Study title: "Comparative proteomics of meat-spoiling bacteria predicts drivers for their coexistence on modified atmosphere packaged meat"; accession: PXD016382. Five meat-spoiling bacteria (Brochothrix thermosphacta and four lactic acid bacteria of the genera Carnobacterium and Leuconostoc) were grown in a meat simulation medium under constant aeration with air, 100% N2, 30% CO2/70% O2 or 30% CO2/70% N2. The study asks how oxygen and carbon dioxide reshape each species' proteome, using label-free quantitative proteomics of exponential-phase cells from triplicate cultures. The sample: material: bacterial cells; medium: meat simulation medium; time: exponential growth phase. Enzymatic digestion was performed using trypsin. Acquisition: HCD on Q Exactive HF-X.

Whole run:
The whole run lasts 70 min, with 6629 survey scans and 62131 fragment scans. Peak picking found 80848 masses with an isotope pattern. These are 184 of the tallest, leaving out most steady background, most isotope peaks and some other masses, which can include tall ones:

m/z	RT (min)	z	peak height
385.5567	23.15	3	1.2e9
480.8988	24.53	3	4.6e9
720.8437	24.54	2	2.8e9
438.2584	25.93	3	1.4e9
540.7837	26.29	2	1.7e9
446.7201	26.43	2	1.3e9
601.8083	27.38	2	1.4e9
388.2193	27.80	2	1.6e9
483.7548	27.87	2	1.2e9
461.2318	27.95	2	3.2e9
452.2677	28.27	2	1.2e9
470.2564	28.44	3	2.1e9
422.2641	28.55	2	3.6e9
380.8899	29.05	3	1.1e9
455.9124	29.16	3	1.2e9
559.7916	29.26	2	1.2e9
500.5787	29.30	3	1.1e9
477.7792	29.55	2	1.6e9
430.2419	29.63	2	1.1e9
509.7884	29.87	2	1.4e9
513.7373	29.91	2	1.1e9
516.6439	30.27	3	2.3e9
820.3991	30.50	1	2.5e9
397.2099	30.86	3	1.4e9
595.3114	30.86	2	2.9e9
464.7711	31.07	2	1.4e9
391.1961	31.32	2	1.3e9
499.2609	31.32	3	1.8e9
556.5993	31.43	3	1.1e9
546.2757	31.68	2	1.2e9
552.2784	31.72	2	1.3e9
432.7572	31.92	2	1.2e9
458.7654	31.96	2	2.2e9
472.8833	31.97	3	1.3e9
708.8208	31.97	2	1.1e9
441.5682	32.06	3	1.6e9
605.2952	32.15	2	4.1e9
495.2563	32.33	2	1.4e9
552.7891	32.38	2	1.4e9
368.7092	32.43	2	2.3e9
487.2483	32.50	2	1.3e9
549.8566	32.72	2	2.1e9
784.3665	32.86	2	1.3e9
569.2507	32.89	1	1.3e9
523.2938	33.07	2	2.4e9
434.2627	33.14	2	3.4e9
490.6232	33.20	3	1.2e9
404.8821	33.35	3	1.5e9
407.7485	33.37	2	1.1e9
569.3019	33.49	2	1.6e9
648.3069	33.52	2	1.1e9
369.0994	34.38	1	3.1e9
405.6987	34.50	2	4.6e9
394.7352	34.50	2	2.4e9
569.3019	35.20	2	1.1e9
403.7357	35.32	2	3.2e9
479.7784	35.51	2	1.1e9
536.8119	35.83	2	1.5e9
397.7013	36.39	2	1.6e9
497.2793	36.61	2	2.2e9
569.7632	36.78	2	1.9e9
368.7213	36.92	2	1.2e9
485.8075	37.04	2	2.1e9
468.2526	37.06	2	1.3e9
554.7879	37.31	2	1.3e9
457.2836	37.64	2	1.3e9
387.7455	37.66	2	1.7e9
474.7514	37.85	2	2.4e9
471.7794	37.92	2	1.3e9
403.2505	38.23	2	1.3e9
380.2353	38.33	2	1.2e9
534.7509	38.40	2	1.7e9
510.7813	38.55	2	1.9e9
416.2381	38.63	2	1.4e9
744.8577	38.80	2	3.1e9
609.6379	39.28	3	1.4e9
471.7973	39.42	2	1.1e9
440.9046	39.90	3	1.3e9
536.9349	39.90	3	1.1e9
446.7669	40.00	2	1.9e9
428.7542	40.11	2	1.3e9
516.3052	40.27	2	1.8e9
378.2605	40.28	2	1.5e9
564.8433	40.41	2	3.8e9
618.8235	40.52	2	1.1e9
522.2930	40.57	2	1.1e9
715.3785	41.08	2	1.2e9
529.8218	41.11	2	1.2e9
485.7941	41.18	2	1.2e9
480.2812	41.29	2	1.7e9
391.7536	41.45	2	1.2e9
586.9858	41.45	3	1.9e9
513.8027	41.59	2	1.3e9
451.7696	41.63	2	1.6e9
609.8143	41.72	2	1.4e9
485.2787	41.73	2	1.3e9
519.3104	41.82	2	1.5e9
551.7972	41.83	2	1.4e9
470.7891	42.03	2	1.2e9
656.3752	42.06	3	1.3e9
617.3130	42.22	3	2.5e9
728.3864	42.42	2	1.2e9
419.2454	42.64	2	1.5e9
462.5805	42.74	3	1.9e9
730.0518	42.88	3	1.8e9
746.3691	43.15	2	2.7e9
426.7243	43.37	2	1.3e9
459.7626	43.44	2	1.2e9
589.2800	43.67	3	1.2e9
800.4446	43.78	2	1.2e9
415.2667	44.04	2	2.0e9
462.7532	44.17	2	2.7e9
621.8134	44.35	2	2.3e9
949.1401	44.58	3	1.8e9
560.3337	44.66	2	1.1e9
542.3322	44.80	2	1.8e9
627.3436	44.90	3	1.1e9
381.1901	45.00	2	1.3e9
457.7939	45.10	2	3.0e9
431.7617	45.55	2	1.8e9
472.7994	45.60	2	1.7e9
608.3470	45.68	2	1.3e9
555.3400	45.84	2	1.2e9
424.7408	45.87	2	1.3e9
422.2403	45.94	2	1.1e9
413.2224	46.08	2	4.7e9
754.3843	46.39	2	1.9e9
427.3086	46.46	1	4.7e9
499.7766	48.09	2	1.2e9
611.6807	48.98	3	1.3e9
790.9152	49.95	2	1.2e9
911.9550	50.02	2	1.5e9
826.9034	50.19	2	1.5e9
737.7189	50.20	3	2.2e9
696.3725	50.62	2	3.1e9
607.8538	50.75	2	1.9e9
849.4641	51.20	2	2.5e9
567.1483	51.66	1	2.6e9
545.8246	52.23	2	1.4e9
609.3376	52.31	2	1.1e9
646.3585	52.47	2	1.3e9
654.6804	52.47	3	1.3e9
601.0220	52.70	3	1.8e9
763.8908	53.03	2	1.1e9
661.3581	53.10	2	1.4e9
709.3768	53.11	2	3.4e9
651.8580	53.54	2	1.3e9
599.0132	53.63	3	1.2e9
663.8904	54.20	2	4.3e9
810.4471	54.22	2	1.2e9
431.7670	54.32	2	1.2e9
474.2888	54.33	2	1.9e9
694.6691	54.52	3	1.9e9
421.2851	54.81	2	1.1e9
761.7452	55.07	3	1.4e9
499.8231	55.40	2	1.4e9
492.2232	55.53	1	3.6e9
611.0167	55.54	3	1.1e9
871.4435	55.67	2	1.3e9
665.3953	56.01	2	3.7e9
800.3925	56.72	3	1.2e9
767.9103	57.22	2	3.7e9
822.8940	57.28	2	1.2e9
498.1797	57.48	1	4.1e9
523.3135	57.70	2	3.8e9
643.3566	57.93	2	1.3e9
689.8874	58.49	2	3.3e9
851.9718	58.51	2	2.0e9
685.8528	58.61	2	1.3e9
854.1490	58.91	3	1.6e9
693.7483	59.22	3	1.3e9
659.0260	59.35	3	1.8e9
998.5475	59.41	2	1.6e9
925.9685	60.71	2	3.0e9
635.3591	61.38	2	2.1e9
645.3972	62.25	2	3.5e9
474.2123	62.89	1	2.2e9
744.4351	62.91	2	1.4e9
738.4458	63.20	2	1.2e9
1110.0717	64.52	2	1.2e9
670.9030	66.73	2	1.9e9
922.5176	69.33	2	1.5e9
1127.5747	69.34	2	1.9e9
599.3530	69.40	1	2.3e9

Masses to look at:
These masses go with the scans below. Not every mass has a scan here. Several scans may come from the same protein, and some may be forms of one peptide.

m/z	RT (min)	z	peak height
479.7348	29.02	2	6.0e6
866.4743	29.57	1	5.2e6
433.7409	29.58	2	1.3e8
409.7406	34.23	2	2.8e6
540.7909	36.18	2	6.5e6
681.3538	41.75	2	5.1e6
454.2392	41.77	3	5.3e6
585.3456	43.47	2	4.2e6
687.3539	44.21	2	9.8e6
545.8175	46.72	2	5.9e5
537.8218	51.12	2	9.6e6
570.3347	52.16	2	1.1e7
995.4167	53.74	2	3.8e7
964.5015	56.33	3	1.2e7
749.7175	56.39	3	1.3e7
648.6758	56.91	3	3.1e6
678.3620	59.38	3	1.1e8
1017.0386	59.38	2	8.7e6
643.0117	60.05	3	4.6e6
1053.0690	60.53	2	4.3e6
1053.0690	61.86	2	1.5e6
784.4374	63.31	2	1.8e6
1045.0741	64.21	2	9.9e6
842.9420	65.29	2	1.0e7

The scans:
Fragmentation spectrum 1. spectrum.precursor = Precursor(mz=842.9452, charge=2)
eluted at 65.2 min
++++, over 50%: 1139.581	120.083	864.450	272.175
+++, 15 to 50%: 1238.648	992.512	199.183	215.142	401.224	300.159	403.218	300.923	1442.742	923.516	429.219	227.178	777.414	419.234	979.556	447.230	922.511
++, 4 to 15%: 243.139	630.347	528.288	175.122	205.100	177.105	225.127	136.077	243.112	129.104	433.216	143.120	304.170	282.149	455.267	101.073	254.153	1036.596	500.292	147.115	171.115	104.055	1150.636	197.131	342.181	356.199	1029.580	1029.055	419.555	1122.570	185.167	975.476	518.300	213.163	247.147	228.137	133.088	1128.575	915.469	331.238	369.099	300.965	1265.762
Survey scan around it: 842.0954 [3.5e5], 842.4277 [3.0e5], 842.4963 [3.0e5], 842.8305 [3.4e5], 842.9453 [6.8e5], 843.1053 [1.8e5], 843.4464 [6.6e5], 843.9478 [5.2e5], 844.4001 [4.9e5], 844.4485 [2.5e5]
Best candidate: EIGFVFQSFNLMPR
P(correct): 99%
Other candidates: n/a
Peak identities: {"Imm-Q": 101.073, "Imm-M": 104.055, "Imm-F": 120.083, "internal IG-CO": 143.120, "internal IG": 171.115, "y1": 175.122, "internal GF-CO": 177.105, "internal GF": 205.100, "a2": 215.142, "b2-H2O": 225.127, "internal NL": 228.137, "b2": 243.139, "internal FV": 247.147, "y2": 272.175, "b3-H2O": 282.149, "b3": 300.159, "internal GFV": 304.170, "y3": 403.218, "a4": 419.234, "b4-H2O": 429.219, "b4": 447.230, "b5-H2O": 528.288, "y5": 630.347, "y6": 777.414, "y7": 864.450, "y8-NH3": 975.476, "y8": 992.512, "y9": 1139.581, "y10": 1238.648, "y12": 1442.742}

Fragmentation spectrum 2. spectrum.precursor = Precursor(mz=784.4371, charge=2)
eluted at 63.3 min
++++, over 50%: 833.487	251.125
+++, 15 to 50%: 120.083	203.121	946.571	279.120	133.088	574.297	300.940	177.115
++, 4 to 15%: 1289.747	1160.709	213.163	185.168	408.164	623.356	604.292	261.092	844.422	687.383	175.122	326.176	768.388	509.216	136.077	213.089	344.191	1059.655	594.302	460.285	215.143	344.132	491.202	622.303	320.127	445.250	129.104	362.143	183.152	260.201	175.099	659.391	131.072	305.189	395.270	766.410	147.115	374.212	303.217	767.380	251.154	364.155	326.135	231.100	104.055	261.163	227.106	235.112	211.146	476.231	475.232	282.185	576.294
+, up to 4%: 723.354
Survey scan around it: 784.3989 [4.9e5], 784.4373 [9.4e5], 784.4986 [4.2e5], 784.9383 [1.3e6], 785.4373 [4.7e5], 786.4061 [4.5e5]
Best candidate: FMETLIPIYAELK
P(correct): 99%
Other candidates: n/a
Peak identities: {"Imm-M": 104.055, "Imm-F": 120.083, "y1-H2O": 129.104, "Imm-Y": 136.077, "y1": 147.115, "internal IP-CO": 183.152, "internal IP": 211.146, "internal ET-H2O": 213.089, "internal TL": 215.143, "internal ET": 231.100, "internal YA": 235.112, "a2": 251.125, "y2": 260.201, "internal ME": 261.092, "b2": 279.120, "internal MET-H2O": 344.132, "internal MET": 362.143, "internal YAE": 364.155, "internal PIY": 374.212, "b3": 408.164, "internal PIYA": 445.250, "y4": 460.285, "b4-H2O": 491.202, "b4": 509.216, "internal PIYAE": 574.297, "a5": 594.302, "b5-H2O": 604.292, "b5": 622.303, "y5": 623.356, "internal PIYAEL": 687.383, "y7": 833.487, "y8": 946.571, "y9": 1059.655, "y10": 1160.709, "y11": 1289.747}

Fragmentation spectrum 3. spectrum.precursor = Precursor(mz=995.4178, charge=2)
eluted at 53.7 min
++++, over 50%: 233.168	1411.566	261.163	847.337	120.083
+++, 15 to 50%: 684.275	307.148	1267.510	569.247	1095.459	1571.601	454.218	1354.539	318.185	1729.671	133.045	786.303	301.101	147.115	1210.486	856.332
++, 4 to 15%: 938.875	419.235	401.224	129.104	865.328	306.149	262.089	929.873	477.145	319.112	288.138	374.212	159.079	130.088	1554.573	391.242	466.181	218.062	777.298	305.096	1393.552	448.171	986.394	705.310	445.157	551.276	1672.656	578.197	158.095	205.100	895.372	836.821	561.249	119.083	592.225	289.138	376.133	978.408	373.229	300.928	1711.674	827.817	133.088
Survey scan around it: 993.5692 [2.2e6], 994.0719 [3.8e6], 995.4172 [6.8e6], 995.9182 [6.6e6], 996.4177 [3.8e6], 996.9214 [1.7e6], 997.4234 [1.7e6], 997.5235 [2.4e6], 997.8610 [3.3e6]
Best candidate: IFGTC(+57.02)GSGDTFYDDFC(+57.02)K
P(correct): 99%
Other candidates: n/a
Peak identities: {"Imm-F": 120.083, "y1-H2O": 129.104, "y1-NH3": 130.088, "Imm-C(cam)": 133.045, "y1": 147.115, "internal GT": 159.079, "internal FG": 205.100, "internal C(+57.02)G": 218.062, "a2": 233.168, "b2": 261.163, "internal TC(+57.02)": 262.089, "internal FGT-H2O": 288.138, "y2-H2O": 289.138, "internal GTC(+57.02)-H2O": 301.101, "internal C(+57.02)GS": 305.096, "internal FGT": 306.149, "y2": 307.148, "b3": 318.185, "internal GTC(+57.02)": 319.112, "internal GTC(+57.02)G": 376.133, "a4": 391.242, "b4-H2O": 401.224, "b4": 419.235, "y3": 454.218, "internal FGTC(+57.02)": 466.181, "y4": 569.247, "y5": 684.275, "b7-H2O": 705.310, "y13-H2O²⁺": 777.298, "y13²⁺": 786.303, "y14-H2O²⁺": 827.817, "y14²⁺": 836.821, "y6": 847.337, "y15-H2O²⁺": 856.332, "b9": 895.372, "y16-H2O²⁺": 929.873, "y16²⁺": 938.875, "b10-H2O": 978.408, "y8": 1095.459, "y9": 1210.486, "y10": 1267.510, "y11": 1354.539, "y12-H2O": 1393.552, "y12": 1411.566, "y13-NH3": 1554.573, "y13": 1571.601, "y14": 1672.656, "y15-H2O": 1711.674, "y15": 1729.671}

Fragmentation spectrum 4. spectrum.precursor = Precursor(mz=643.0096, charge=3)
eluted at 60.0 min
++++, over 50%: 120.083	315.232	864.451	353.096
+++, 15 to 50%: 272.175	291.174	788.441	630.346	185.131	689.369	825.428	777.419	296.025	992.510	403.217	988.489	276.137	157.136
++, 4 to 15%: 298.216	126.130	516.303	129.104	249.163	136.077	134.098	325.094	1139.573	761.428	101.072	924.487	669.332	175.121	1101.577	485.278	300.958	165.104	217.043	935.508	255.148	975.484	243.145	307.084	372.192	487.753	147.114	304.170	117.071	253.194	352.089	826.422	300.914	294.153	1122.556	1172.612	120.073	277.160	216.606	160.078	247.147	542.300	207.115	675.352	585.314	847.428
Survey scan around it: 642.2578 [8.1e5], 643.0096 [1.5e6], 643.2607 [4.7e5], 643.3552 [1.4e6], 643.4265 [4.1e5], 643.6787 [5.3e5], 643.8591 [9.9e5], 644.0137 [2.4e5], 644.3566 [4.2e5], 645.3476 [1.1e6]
Relative to scan 1, the neutral mass is about 242.13 Da heavier. The peaks in common include scan 1's y1, y2, y3, y5, y6, y7, y8 and y9. Shifted by that mass: that scan's b2 to 485.278 (b4 here), b3 to 542.300 (b5 here), b4 to 689.369 (b6 here).
Best candidate: NKEIGFVFQSFNLMPR
P(correct): 99%
Other candidates: n/a
Peak identities: {"Imm-Q": 101.072, "Imm-F": 120.083, "y1": 175.121, "b2": 243.145, "internal FV": 247.147, "y2-NH3": 255.148, "y2": 272.175, "internal FQ": 276.137, "internal GFV": 304.170, "b3": 372.192, "y3": 403.217, "b4": 485.278, "y8-H2O²⁺": 487.753, "y4": 516.303, "b5": 542.300, "y5": 630.346, "b6": 689.369, "y6": 777.419, "b7": 788.441, "y7-NH3": 847.428, "y7": 864.451, "b8": 935.508, "y8-NH3": 975.484, "y8": 992.510, "y9-NH3": 1122.556, "y9": 1139.573}
Likely co-fragmented peptide: IALYGVDFLM(+15.99)K, 2+, precursor 643.36. Ions: y1 147.114, b2 185.131, y2 294.153, b3 298.216, y5 669.332, y7 825.428, y8 988.489, y9 1101.577, y10 1172.612

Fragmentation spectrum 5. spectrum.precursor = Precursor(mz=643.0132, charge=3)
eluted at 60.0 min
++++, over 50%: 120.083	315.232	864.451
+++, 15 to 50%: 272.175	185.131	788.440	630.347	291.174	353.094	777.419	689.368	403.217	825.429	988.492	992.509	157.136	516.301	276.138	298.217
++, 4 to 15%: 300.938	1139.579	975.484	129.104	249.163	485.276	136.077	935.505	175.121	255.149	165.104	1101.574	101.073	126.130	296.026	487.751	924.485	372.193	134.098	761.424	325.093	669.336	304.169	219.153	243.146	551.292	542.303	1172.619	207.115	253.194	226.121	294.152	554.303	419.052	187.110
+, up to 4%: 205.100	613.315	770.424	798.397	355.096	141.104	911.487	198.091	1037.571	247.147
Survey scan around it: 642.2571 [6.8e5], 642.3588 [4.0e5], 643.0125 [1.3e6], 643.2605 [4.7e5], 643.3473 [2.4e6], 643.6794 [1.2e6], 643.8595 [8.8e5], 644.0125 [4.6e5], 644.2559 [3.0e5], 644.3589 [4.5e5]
The same precursor as scan 4 and at about the same time. Shared peaks include scan 4's y2, y3, y4, y5, y6, y7, y8 and y9.
Best candidate: NKEIGFVFQSFNLMPR
P(correct): 99%
Other candidates: n/a
Peak identities: {"Imm-Q": 101.073, "Imm-F": 120.083, "y1": 175.121, "internal GF": 205.100, "internal FV-CO": 219.153, "b2-NH3": 226.121, "b2": 243.146, "internal FV": 247.147, "y2-NH3": 255.149, "y2": 272.175, "internal FQ": 276.138, "internal GFV": 304.169, "b3": 372.193, "y3": 403.217, "b4": 485.276, "y8-H2O²⁺": 487.751, "y4": 516.301, "b5": 542.303, "y5-NH3": 613.315, "y5": 630.347, "b6": 689.368, "b7-H2O": 770.424, "y6": 777.419, "b7": 788.440, "y7": 864.451, "b8": 935.505, "y8-NH3": 975.484, "y8": 992.509, "y9": 1139.579}
Likely co-fragmented peptide: IALYGVDFLM(+15.99)K, 2+, precursor 643.36. Ions: b2 185.131, y2 294.152, b3 298.217, y4 554.303, y5 669.336, y7 825.429, y8 988.492, y9 1101.574, y10 1172.619

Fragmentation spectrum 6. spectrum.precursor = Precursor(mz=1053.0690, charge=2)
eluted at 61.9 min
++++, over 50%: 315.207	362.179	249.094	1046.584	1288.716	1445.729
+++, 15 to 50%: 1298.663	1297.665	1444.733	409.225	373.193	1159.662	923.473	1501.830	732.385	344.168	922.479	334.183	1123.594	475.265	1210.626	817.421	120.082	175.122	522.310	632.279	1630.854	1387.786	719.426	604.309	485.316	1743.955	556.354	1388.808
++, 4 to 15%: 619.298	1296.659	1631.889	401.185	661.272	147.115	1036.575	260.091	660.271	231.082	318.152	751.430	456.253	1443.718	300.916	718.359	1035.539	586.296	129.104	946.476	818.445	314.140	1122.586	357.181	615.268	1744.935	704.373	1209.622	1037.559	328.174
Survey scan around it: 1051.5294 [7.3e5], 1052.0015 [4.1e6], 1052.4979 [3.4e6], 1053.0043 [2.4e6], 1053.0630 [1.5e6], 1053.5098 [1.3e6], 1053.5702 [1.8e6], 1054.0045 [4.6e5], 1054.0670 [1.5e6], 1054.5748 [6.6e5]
Best candidate: M(+15.99)TILENVELPMVYAGIPAK
P(correct): 99%
Other candidates: n/a
Peak identities: {"y1-H2O": 129.104, "y1": 147.115, "b2-H2O": 231.082, "b2": 249.094, "y3": 315.207, "internal PMV": 328.174, "a3": 334.183, "b3-H2O": 344.168, "internal LEN": 357.181, "b3": 362.179, "internal LENV": 456.253, "b4": 475.265, "y5": 485.316, "y6": 556.354, "b5-H2O": 586.296, "b5": 604.309, "internal PMVYAG": 619.298, "b6": 718.359, "b7": 817.421, "b8": 946.476, "y10": 1046.584, "y11": 1159.662, "y12": 1288.716, "y13": 1387.786, "y14": 1501.830, "y16": 1743.955}

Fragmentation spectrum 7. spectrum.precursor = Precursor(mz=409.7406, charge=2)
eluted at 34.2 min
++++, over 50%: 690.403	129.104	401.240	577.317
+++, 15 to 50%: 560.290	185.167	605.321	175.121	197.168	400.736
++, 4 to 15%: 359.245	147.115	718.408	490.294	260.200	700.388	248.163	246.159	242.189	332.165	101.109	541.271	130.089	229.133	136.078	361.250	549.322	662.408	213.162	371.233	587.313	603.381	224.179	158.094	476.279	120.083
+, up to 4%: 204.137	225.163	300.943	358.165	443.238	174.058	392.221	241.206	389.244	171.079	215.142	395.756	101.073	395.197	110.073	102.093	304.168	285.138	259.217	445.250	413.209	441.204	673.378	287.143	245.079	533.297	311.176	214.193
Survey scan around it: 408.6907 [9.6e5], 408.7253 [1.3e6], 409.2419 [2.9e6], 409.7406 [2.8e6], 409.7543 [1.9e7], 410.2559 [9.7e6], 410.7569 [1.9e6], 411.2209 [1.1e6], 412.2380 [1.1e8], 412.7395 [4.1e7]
Best candidate: QSLTELK
P(correct): 95%
Other candidates: n/a
Peak identities: {"a1": 101.073, "Imm-K": 101.109, "y1-H2O": 129.104, "y1-NH3": 130.089, "y1": 147.115, "y2-H2O": 242.189, "y2": 260.200, "b3-H2O": 311.176, "y3-H2O": 371.233, "y3": 389.244, "precursor-H2O²⁺": 400.736, "b4-NH3": 413.209, "y4": 490.294, "b5-H2O": 541.271, "y5": 603.381, "y6-NH3": 673.378}

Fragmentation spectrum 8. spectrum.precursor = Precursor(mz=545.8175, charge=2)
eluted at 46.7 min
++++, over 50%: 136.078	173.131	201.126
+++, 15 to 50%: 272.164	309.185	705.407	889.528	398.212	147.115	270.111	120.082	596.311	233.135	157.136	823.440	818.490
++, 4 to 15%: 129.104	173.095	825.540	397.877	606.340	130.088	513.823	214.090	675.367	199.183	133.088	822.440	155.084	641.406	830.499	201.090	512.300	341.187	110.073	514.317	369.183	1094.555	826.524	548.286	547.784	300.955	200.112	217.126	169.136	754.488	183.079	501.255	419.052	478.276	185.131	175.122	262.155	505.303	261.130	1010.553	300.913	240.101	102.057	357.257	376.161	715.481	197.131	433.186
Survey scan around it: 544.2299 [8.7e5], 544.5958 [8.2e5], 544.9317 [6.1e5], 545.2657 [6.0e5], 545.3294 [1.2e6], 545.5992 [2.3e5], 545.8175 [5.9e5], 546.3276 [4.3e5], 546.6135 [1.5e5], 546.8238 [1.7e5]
Best candidate: M(+15.99)IDLKDIVK
P(correct): 85%
Other candidates: something else (confidence 15%)
Peak identities: {"y1-H2O": 129.104, "y1-NH3": 130.088, "y1": 147.115, "b2-CH4SO": 197.131, "a2": 233.135, "b2": 261.130, "b3": 376.161, "precursor-CH4SO²⁺": 513.823, "y6": 715.481, "y7": 830.499}

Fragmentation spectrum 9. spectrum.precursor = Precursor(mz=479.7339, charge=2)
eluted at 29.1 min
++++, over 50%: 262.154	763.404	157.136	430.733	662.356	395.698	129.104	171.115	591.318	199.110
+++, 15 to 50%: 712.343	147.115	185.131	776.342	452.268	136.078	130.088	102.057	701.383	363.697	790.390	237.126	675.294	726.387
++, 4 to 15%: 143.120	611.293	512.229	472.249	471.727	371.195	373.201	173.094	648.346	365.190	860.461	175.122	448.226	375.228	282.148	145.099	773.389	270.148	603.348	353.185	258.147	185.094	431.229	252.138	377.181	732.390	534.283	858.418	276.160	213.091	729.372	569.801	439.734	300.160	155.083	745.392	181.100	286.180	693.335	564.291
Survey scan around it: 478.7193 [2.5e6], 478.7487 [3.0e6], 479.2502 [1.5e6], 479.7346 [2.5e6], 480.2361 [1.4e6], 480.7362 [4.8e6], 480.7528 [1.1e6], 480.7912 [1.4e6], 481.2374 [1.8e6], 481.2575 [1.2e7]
Best candidate: unknown

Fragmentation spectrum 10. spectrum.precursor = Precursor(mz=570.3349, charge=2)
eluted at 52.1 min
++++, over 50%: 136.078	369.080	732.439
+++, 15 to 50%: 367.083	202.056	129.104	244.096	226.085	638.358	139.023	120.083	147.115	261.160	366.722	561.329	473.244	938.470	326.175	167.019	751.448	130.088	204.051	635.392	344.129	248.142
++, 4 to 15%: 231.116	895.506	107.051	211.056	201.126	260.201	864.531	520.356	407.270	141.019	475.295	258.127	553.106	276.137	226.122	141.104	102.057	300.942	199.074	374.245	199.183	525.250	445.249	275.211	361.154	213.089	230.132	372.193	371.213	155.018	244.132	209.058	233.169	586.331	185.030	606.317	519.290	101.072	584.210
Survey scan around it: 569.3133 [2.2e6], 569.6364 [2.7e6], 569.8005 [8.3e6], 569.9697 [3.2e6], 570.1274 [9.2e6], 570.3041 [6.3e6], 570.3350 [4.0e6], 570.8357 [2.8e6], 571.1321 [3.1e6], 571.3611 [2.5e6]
Best candidate: QFIIYTLNK
P(correct): 99%
Other candidates: n/a
Peak identities: {"a1": 101.072, "Imm-F": 120.083, "y1-H2O": 129.104, "y1-NH3": 130.088, "Imm-Y": 136.078, "y1": 147.115, "y2-NH3": 244.132, "a2": 248.142, "b2-H2O": 258.127, "y2": 261.160, "b2": 276.137, "b3-H2O": 371.213, "b3-NH3": 372.193, "y3": 374.245, "y4": 475.295, "precursor-H2O²⁺": 561.329, "y5": 638.358, "y6": 751.448, "y7": 864.531}

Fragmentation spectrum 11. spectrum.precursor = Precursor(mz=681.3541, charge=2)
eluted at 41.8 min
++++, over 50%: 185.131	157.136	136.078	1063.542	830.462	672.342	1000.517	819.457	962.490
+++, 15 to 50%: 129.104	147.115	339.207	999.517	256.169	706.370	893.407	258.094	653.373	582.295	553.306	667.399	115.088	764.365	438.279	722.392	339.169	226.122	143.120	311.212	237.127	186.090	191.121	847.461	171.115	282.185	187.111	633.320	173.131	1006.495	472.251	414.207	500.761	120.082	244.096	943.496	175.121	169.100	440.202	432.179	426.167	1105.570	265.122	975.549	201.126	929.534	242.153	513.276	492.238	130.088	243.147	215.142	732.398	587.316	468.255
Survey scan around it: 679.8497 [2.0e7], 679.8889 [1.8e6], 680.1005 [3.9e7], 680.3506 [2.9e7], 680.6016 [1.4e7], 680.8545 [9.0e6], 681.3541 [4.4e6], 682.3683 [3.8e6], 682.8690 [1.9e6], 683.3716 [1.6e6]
Best candidate: TSDQVYHELLR picked at isotope +1
P(correct): 60%
Other candidates: something else (confidence 40%)
Peak identities: {"Imm-Y": 136.078, "y1": 175.121, "b4": 432.179, "y5": 667.399, "precursor-NH3²⁺": 672.342, "y6": 830.462, "y7": 929.534}

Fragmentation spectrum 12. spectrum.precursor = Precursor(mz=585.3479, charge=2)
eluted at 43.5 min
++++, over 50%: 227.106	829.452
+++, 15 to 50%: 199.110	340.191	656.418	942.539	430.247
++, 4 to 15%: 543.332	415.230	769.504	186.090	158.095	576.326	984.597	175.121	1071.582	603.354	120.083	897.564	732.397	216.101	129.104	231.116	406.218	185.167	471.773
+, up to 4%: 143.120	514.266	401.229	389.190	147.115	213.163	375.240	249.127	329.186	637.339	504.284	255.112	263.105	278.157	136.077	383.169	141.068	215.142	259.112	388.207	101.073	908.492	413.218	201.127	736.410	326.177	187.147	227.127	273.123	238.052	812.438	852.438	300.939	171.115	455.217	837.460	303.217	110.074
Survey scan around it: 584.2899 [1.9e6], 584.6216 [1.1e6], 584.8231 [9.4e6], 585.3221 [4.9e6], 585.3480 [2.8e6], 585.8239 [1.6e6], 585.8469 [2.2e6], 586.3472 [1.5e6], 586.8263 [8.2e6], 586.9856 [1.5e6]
Best candidate: NASQLILPASR
P(correct): 90%
Other candidates: n/a
Peak identities: {"Imm-Q": 101.073, "a2": 158.095, "y1": 175.121, "b2": 186.090, "b3-H2O": 255.112, "b3": 273.123, "internal SQL": 329.186, "b4-H2O": 383.169, "y4-NH3": 413.218, "y4": 430.247, "b5": 514.266, "y5": 543.332, "y6": 656.418, "y7": 769.504, "y8": 897.564, "y9": 984.597}
Likely co-fragmented peptide: PELPEVETVR, 2+, precursor 584.82. Ions: b2 227.106, b3 340.191, y3 375.240, y4 504.284, y5 603.354, y6 732.397, y7 829.452, y8 942.539, y9 1071.582

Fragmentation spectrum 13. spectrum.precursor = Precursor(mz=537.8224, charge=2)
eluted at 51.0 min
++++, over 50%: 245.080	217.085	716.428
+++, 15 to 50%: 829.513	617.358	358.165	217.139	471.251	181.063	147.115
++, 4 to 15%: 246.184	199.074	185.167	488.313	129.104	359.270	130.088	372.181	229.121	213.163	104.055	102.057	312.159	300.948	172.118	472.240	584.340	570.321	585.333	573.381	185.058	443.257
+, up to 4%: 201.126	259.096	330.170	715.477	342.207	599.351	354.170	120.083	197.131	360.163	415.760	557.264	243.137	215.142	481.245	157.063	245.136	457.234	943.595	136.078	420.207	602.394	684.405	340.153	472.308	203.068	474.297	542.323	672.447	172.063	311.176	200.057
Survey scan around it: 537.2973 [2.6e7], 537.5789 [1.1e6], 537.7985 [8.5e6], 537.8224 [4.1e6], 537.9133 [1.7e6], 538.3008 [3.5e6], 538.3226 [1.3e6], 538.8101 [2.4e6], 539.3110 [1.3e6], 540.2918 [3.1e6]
Relative to scan 8, this peptide measures about 15.99 Da lighter. Shared peaks include that scan's y1 and y6. Moved by the same mass: scan 8's b2 to 245.136, b3 to 360.163.
Best candidate: MIDLKDIVK
P(correct): 90%
Other candidates: n/a
Peak identities: {"Imm-M": 104.055, "y1-H2O": 129.104, "y1-NH3": 130.088, "y1": 147.115, "a2": 217.139, "b2": 245.136, "y2": 246.184, "y3": 359.270, "b3": 360.163, "y7²⁺": 415.760, "y4": 474.297, "y5": 602.394, "y6": 715.477, "y8": 943.595}
Likely co-fragmented peptide: DEIVEELVK, 2+, precursor 537.30. Ions: b2 245.080, b3 358.165, b4 457.234, y4 488.313, y5 617.358, y6 716.428, y7 829.513

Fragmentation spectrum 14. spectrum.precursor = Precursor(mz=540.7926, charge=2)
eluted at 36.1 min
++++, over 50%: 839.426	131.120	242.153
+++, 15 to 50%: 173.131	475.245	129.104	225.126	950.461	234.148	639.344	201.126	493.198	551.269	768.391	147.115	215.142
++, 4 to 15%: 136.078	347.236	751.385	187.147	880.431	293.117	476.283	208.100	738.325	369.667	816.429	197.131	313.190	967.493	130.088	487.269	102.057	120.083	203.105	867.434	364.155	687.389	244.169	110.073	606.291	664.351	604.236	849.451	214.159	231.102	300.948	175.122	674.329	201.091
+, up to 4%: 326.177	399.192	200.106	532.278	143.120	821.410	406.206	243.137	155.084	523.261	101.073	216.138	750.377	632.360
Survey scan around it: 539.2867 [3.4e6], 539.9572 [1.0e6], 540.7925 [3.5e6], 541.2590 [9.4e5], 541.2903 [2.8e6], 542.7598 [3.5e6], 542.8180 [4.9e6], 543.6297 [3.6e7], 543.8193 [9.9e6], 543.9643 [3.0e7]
Best candidate: LQAEYEISK
P(correct): 99%
Other candidates: n/a
Peak identities: {"Imm-Q": 101.073, "Imm-E": 102.057, "y1-H2O": 129.104, "y1-NH3": 130.088, "Imm-Y": 136.078, "y1": 147.115, "internal IS-CO": 173.131, "internal QA": 200.106, "internal AE": 201.091, "internal IS": 201.126, "a2": 214.159, "internal EI-CO": 215.142, "y2-H2O": 216.138, "b2-NH3": 225.126, "y2": 234.148, "b2": 242.153, "internal EI": 243.137, "internal EY": 293.117, "b3": 313.190, "y3": 347.236, "internal AEY": 364.155, "internal YEI": 406.206, "y8-H2O²⁺": 475.245, "y4": 476.283, "internal AEYE": 493.198, "precursor-NH3²⁺": 532.278, "y5": 639.344, "y6-H2O": 750.377, "y6": 768.391, "y7-H2O": 821.410, "y7": 839.426, "y8-NH3": 950.461, "y8": 967.493}

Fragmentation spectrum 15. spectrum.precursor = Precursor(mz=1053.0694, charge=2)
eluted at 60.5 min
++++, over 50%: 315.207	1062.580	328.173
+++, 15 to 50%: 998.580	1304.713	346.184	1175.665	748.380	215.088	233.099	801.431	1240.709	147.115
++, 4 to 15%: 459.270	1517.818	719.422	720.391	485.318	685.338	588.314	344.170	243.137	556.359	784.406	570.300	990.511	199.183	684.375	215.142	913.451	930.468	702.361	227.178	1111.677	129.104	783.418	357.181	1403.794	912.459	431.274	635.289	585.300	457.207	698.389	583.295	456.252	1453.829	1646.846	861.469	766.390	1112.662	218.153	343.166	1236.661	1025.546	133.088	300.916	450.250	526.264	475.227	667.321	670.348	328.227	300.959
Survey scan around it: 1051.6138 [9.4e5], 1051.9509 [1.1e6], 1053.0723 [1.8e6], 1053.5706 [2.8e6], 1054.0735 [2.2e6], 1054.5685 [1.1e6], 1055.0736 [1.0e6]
Same precursor as scan 6. A modification may sit on another residue here, which would move the fragments between the two sites. Recurring here: scan 6's y1, y3, y5 and y6.
Best candidate: MTILENVELPM(+15.99)VYAGIPAK
P(correct): 99%
Other candidates: n/a
Peak identities: {"y1-H2O": 129.104, "y1": 147.115, "internal IL-CO": 199.183, "b2-H2O": 215.088, "internal TI": 215.142, "y2": 218.153, "internal IL": 227.178, "b2": 233.099, "internal LE": 243.137, "y3": 315.207, "b3-H2O": 328.173, "internal TIL": 328.227, "internal ENV": 343.166, "internal PM(+15.99)V": 344.170, "b3": 346.184, "internal LEN": 357.181, "a4": 431.274, "internal LENV": 456.252, "b4": 459.270, "y5": 485.318, "y6": 556.359, "b5-H2O": 570.300, "b5": 588.314, "b6-NH3": 685.338, "b6": 702.361, "y7": 719.422, "b7-H2O": 783.418, "b7-NH3": 784.406, "b7": 801.431, "b8-H2O": 912.459, "b8-NH3": 913.451, "b8": 930.468, "y10-CH4SO": 998.580, "b9-H2O": 1025.546, "y10": 1062.580, "y11": 1175.665, "y12-CH4SO": 1240.709, "y12": 1304.713, "y13": 1403.794, "y14-CH4SO": 1453.829, "y14": 1517.818}

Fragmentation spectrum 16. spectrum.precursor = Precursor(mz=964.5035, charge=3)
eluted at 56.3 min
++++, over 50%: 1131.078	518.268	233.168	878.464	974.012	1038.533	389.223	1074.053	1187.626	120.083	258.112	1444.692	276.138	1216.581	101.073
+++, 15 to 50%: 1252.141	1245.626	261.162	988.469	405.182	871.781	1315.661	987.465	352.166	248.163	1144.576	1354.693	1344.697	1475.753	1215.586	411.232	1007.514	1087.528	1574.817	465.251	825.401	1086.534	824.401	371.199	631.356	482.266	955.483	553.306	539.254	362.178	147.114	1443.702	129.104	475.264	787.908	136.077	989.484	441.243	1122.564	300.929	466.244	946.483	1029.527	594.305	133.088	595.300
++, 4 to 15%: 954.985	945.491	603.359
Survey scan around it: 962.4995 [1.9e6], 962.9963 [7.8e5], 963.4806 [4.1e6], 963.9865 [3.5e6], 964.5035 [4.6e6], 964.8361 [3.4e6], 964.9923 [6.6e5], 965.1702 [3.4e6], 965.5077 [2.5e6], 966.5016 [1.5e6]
Best candidate: IFQELNAEGTTIVMVTHEPEVAAYTK
P(correct): 99%
Other candidates: n/a
Peak identities: {"Imm-Q": 101.073, "Imm-F": 120.083, "y1-H2O": 129.104, "Imm-Y": 136.077, "y1": 147.114, "a2": 233.168, "y2": 248.163, "internal QE": 258.112, "b2": 261.162, "internal FQ": 276.138, "internal QEL": 371.199, "b3": 389.223, "internal FQE": 405.182, "y3": 411.232, "y4": 482.266, "b4": 518.268, "y5": 553.306, "a5": 603.359, "b5": 631.356, "y14²⁺": 787.908, "y8": 878.464, "y17²⁺": 945.491, "y18²⁺": 974.012, "y9": 1007.514, "y19-H2O²⁺": 1029.527, "y19²⁺": 1038.533, "y20²⁺": 1074.053, "b10-NH3": 1086.534, "b10-NH3 M+1": 1087.528, "y21-NH3²⁺": 1122.564, "y21²⁺": 1131.078, "y10": 1144.576, "y22²⁺": 1187.626, "y11": 1245.626, "y23²⁺": 1252.141, "y12": 1344.697, "y13": 1475.753, "y14": 1574.817}
Likely co-fragmented peptide: GNPTIEVEVYTESGAFGR, 2+, precursor 963.48. Ions: y6 594.305, y8 824.401, y9 987.465, y11 1215.586, y13 1443.702

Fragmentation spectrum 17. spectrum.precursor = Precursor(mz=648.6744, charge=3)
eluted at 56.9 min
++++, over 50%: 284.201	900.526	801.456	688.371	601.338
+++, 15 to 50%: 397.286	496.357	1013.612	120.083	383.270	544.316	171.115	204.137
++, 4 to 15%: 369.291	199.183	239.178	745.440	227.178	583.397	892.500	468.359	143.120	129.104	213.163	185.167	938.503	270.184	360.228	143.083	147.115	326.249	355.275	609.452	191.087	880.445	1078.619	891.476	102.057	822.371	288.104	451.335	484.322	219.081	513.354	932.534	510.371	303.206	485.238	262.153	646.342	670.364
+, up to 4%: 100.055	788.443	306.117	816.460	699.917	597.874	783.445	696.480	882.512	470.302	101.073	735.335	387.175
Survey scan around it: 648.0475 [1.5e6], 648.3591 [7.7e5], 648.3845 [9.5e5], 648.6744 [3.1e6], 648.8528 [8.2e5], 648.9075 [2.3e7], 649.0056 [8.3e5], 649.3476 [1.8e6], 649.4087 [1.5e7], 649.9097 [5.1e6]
Best candidate: no confident match

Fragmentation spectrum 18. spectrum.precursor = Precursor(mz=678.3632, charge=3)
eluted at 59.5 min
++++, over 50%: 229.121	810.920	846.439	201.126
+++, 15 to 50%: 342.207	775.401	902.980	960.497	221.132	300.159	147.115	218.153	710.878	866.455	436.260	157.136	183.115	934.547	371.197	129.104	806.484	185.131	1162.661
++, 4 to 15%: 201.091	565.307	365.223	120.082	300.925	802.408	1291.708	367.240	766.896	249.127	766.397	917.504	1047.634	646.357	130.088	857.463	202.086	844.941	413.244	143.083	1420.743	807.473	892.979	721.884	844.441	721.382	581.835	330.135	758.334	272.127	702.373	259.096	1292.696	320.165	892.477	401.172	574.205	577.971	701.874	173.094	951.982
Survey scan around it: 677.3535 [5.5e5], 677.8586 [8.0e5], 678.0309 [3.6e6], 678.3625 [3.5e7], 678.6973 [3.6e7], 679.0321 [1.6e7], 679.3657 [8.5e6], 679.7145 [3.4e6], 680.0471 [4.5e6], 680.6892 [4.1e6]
Best candidate: IDLAAEEEDIQKLEAFAK
P(correct): 99%
Other candidates: n/a
Peak identities: {"Imm-F": 120.082, "y1-H2O": 129.104, "y1-NH3": 130.088, "internal AA": 143.083, "y1": 147.115, "internal LA-CO": 157.136, "internal AE-CO": 173.094, "y3²⁺": 183.115, "internal LA": 185.131, "internal AE": 201.091, "a2": 201.126, "y2": 218.153, "b2": 229.121, "internal EE": 259.096, "internal AAE": 272.127, "internal DLA": 300.159, "internal AEE": 330.135, "b3": 342.207, "y3": 365.223, "internal DLAA": 371.197, "internal AAEE": 401.172, "b4": 413.244, "y4": 436.260, "y5": 565.307, "y10²⁺": 581.835, "y11²⁺": 646.357, "y12-H2O²⁺": 701.874, "y12-H2O²⁺ M+1": 702.373, "y12²⁺": 710.878, "y13-H2O²⁺": 766.397, "y13-H2O²⁺ M+1": 766.896, "y13²⁺": 775.401, "y14-NH3²⁺": 802.408, "y7": 806.484, "y14²⁺": 810.920, "y15²⁺": 846.439, "y16²⁺": 902.980, "y8": 934.547, "y17-NH3²⁺": 951.982, "y17²⁺": 960.497, "y9": 1047.634, "y10": 1162.661, "y11": 1291.708, "y12": 1420.743}

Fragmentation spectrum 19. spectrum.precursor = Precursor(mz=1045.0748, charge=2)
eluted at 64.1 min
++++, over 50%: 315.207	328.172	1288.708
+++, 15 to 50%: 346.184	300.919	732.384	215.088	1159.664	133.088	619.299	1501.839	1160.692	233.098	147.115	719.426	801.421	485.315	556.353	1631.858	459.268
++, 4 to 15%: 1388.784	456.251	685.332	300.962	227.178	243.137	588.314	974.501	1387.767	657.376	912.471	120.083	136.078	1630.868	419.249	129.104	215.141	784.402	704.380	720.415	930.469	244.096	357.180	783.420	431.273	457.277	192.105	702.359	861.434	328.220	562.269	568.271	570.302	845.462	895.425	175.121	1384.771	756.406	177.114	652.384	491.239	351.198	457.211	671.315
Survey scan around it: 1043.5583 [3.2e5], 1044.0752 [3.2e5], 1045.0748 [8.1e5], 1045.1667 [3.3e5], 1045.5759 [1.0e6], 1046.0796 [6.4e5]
Compared with scan 6, the neutral mass is about 15.99 Da lighter. The peaks in common include that scan's y1, y3, y5, y6, y11, y12, y13 and y14. Shifted by that mass: scan 6's b2 to 233.098, b3 to 346.184, b4 to 459.268, b5 to 588.314, b6 to 702.359.
Best candidate: MTILENVELPMVYAGIPAK
P(correct): 99%
Other candidates: n/a
Peak identities: {"y1-H2O": 129.104, "Imm-Y": 136.078, "y1": 147.115, "b2-H2O": 215.088, "internal TI": 215.141, "internal IL": 227.178, "b2": 233.098, "internal LE": 243.137, "internal EN": 244.096, "y3": 315.207, "b3-H2O": 328.172, "b3": 346.184, "internal LEN": 357.180, "a4": 431.273, "internal LENV": 456.251, "b4": 459.268, "y5": 485.315, "internal PMVY": 491.239, "y6": 556.353, "b5-H2O": 570.302, "b5": 588.314, "internal PMVYAG": 619.299, "b6-NH3": 685.332, "b6": 702.359, "y7": 719.426, "b7-H2O": 783.420, "b7-NH3": 784.402, "b7": 801.421, "b8-H2O": 912.471, "b8": 930.469, "y11": 1159.664, "y12": 1288.708, "y13": 1387.767, "y14": 1501.839, "y15": 1630.868, "y15 M+1": 1631.858}

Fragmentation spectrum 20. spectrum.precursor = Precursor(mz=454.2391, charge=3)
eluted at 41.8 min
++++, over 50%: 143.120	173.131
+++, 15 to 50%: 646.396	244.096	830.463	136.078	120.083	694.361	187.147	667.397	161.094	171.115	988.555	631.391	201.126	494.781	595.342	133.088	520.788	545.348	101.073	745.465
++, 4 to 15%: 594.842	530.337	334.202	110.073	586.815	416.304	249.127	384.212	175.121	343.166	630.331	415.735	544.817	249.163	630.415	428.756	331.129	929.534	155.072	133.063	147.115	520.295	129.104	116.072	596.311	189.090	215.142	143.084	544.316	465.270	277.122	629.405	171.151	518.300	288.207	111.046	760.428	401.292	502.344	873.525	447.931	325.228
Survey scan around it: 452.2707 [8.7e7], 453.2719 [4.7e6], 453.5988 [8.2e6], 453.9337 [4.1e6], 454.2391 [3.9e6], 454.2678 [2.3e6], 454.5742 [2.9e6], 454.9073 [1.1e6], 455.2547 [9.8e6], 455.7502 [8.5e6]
Best candidate: TSDQVYHELLR
P(correct): 99%
Other candidates: n/a
Peak identities: {"Imm-Q": 101.073, "Imm-H": 110.073, "Imm-Y": 136.078, "a2": 161.094, "y1": 175.121, "b2": 189.090, "y2": 288.207, "internal SDQ": 331.129, "y5²⁺": 334.202, "internal DQV": 343.166, "y3": 401.292, "y6²⁺": 415.735, "y7²⁺": 465.270, "y8-H2O²⁺": 520.295, "y8-NH3²⁺": 520.788, "y4": 530.337, "y9²⁺": 586.815, "y10²⁺": 630.331, "y5": 667.397, "y6": 830.463, "y7": 929.534}
Likely co-fragmented peptide: GLTVDQVTELRK, 3+, precursor 453.60. Ions: y1 147.115, b2 171.115, y3 416.304, y4 545.348, y5 646.396, y6 745.465, y7 873.525, y8 988.555

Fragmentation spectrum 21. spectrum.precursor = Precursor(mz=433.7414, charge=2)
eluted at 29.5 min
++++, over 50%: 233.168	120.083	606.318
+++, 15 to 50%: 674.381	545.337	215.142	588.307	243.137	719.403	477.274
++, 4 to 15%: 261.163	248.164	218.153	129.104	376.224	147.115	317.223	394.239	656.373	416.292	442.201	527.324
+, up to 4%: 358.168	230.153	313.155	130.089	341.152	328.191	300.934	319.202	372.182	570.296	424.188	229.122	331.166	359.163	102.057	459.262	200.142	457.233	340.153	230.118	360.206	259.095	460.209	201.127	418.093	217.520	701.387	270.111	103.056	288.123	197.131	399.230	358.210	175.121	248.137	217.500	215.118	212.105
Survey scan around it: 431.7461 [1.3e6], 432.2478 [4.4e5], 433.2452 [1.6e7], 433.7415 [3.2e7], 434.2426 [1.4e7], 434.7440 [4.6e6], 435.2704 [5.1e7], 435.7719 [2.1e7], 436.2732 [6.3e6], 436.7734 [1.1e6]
Best candidate: FIETGATK
P(correct): 99%
Other candidates: n/a
Peak identities: {"Imm-E": 102.057, "Imm-F": 120.083, "y1-H2O": 129.104, "y1-NH3": 130.089, "y1": 147.115, "internal TGA-H2O": 212.105, "internal IE-CO": 215.142, "internal TGA": 230.118, "y2-H2O": 230.153, "a2": 233.168, "internal IE": 243.137, "y2": 248.164, "b2": 261.163, "internal ETG-H2O": 270.111, "internal ETG": 288.123, "y3": 319.202, "internal TGAT": 331.166, "y4-H2O": 358.210, "internal ETGA": 359.163, "y7²⁺": 360.206, "y4": 376.224, "y5-H2O": 459.262, "y5": 477.274, "y6-H2O": 588.307, "y6": 606.318, "y7-H2O": 701.387, "y7": 719.403}

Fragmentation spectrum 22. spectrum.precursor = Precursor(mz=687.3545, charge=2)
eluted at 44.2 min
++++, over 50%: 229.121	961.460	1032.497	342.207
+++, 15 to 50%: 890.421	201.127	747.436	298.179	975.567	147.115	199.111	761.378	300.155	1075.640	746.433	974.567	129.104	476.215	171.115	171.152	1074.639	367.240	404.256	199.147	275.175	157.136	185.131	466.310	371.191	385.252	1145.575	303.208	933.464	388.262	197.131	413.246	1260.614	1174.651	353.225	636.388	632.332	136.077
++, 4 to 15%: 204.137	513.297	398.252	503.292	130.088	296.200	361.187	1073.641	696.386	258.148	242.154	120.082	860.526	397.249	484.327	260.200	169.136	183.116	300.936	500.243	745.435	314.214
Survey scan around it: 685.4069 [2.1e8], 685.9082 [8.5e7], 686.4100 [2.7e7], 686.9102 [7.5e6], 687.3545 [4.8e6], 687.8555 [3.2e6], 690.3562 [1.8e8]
Relative to scan 18, the neutral mass is about 659.37 Da lighter. The peaks in common include that scan's b2, b3, b4 and y1. Moved by the same mass: scan 18's y8 to 275.175 (y2 here), y9 to 388.262 (y3 here), y10 to 503.292 (y4 here), y11 to 632.332 (y5 here), y12 to 761.378 (y6 here).
Best candidate: IDLAAEEEDIQK
P(correct): 99%
Other candidates: n/a
Peak identities: {"y1-H2O": 129.104, "y1-NH3": 130.088, "y1": 147.115, "internal LA-CO": 157.136, "internal LA": 185.131, "a2": 201.127, "b2": 229.121, "internal IQ": 242.154, "y2-NH3": 258.148, "y2": 275.175, "a3": 314.214, "b3": 342.207, "a4": 385.252, "y3": 388.262, "b4": 413.246, "y4": 503.292, "y5": 632.332, "y6": 761.378, "y7": 890.421, "y8": 961.460, "y9": 1032.497, "y10": 1145.575, "y11": 1260.614}

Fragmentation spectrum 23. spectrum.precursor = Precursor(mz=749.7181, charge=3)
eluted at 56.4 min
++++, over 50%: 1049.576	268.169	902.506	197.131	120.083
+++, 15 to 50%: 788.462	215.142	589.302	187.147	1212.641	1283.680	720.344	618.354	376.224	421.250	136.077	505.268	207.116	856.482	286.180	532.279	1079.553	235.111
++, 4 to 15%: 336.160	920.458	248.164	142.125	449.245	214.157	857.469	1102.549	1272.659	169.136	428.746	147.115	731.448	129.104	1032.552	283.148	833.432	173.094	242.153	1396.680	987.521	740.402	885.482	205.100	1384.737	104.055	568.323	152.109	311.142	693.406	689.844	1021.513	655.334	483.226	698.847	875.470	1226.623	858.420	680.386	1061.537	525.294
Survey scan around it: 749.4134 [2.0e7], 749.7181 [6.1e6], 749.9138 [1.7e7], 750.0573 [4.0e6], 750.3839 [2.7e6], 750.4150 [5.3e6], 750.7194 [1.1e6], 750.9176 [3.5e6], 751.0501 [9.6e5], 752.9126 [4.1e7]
Best candidate: EISLHIAEGEFTSIMGPSGSGK
P(correct): 90%
Other candidates: n/a
Peak identities: {"Imm-M": 104.055, "Imm-F": 120.083, "y1-H2O": 129.104, "y1": 147.115, "a2": 215.142, "internal FTS": 336.160, "y6": 532.279, "y7": 589.302, "b12-H2O²⁺": 655.334, "b6": 693.406, "b13-H2O²⁺": 698.847, "y8": 720.344, "y9": 833.432, "b8-H2O": 875.470, "y10": 920.458, "y11": 1021.513, "b10-H2O": 1061.537, "b10": 1079.553, "b11": 1226.623}
Likely co-fragmented peptide: LTAYFNGLLEGATK, 2+, precursor 749.41. Ions: y2 248.164, b3 286.180, y4 376.224, b4 449.245, y5 505.268, y6 618.354, y8 788.462, y9 902.506, y10 1049.576, y11 1212.641, y12 1283.680, y13 1384.737

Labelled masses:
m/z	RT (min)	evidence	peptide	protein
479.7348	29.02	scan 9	not assigned	-
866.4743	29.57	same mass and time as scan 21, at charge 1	FIETGATK	Flavodoxin (A0AAW9K1B0)
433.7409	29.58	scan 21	FIETGATK	Flavodoxin (A0AAW9K1B0)
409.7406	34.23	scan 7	QSLTELK	rnpA
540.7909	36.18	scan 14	LQAEYEISK	HTH cro/C1-type domain-containing protein (A0AAW9KET5)
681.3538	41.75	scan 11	TSDQVYHELLR picked at isotope +1 (uncertain)	HTH cro/C1-type domain-containing protein (A0AAW9KET5), if the peptide is right
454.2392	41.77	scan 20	TSDQVYHELLR	HTH cro/C1-type domain-containing protein (A0AAW9KET5)
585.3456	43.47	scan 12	NASQLILPASR	HTH cro/C1-type domain-containing protein (A0AAW9KET5)
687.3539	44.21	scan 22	IDLAAEEEDIQK	Flavodoxin (A0AAW9K1B0)
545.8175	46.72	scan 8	M(+15.99)IDLKDIVK	ABC transporter ATP-binding protein (A0AAW9JYS4)
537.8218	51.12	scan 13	MIDLKDIVK	ABC transporter ATP-binding protein (A0AAW9JYS4)
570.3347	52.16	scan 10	QFIIYTLNK	rnpA
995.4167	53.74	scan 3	IFGTC(+57.02)GSGDTFYDDFC(+57.02)K	Flavodoxin (A0AAW9K1B0)
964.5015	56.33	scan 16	IFQELNAEGTTIVMVTHEPEVAAYTK	ABC transporter ATP-binding protein (A0AAW9JYS4)
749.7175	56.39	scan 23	EISLHIAEGEFTSIMGPSGSGK	ABC transporter ATP-binding protein (A0AAW9JYS4)
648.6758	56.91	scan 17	not assigned	-
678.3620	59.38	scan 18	IDLAAEEEDIQKLEAFAK	Flavodoxin (A0AAW9K1B0)
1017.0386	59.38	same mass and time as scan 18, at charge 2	IDLAAEEEDIQKLEAFAK	Flavodoxin (A0AAW9K1B0)
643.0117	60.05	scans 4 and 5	NKEIGFVFQSFNLMPR	ABC transporter ATP-binding protein (A0AAW9JYS4)
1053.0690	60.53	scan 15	MTILENVELPM(+15.99)VYAGIPAK	ABC transporter ATP-binding protein (A0AAW9JYS4)
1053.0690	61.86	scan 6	M(+15.99)TILENVELPMVYAGIPAK	ABC transporter ATP-binding protein (A0AAW9JYS4)
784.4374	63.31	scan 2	FMETLIPIYAELK	HTH cro/C1-type domain-containing protein (A0AAW9KET5)
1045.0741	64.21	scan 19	MTILENVELPMVYAGIPAK	ABC transporter ATP-binding protein (A0AAW9JYS4)
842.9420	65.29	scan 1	EIGFVFQSFNLMPR	ABC transporter ATP-binding protein (A0AAW9JYS4)

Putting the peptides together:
- Scans 1, 4, 5, 6, 8, 13, 15, 16, 19 and 23: 6 peptides of ABC transporter ATP-binding protein (RAK27_02260, A0AAW9JYS4). These scans cover residues 1-9, 23-44, 82-116 and 183-208 of its 230 residues.
- Scans 2, 12, 14 and 20: 4 peptides of HTH cro/C1-type domain-containing protein (RAK27_18565, A0AAW9KET5). These scans cover residues 66-85, 119-129 and 143-155 of its 187 residues. Scan 11 may belong here too.
- Scans 3, 18, 21 and 22: 4 peptides of Flavodoxin (RAK27_08245, A0AAW9K1B0). These scans cover residues 84-100, 109-116 and 123-140 of its 146 residues.
- Scans 7 and 10: 2 peptides of Ribonuclease P protein component (rnpA, A0AAW9JYP3). These scans cover residues 27-35 and 66-72 of its 113 residues.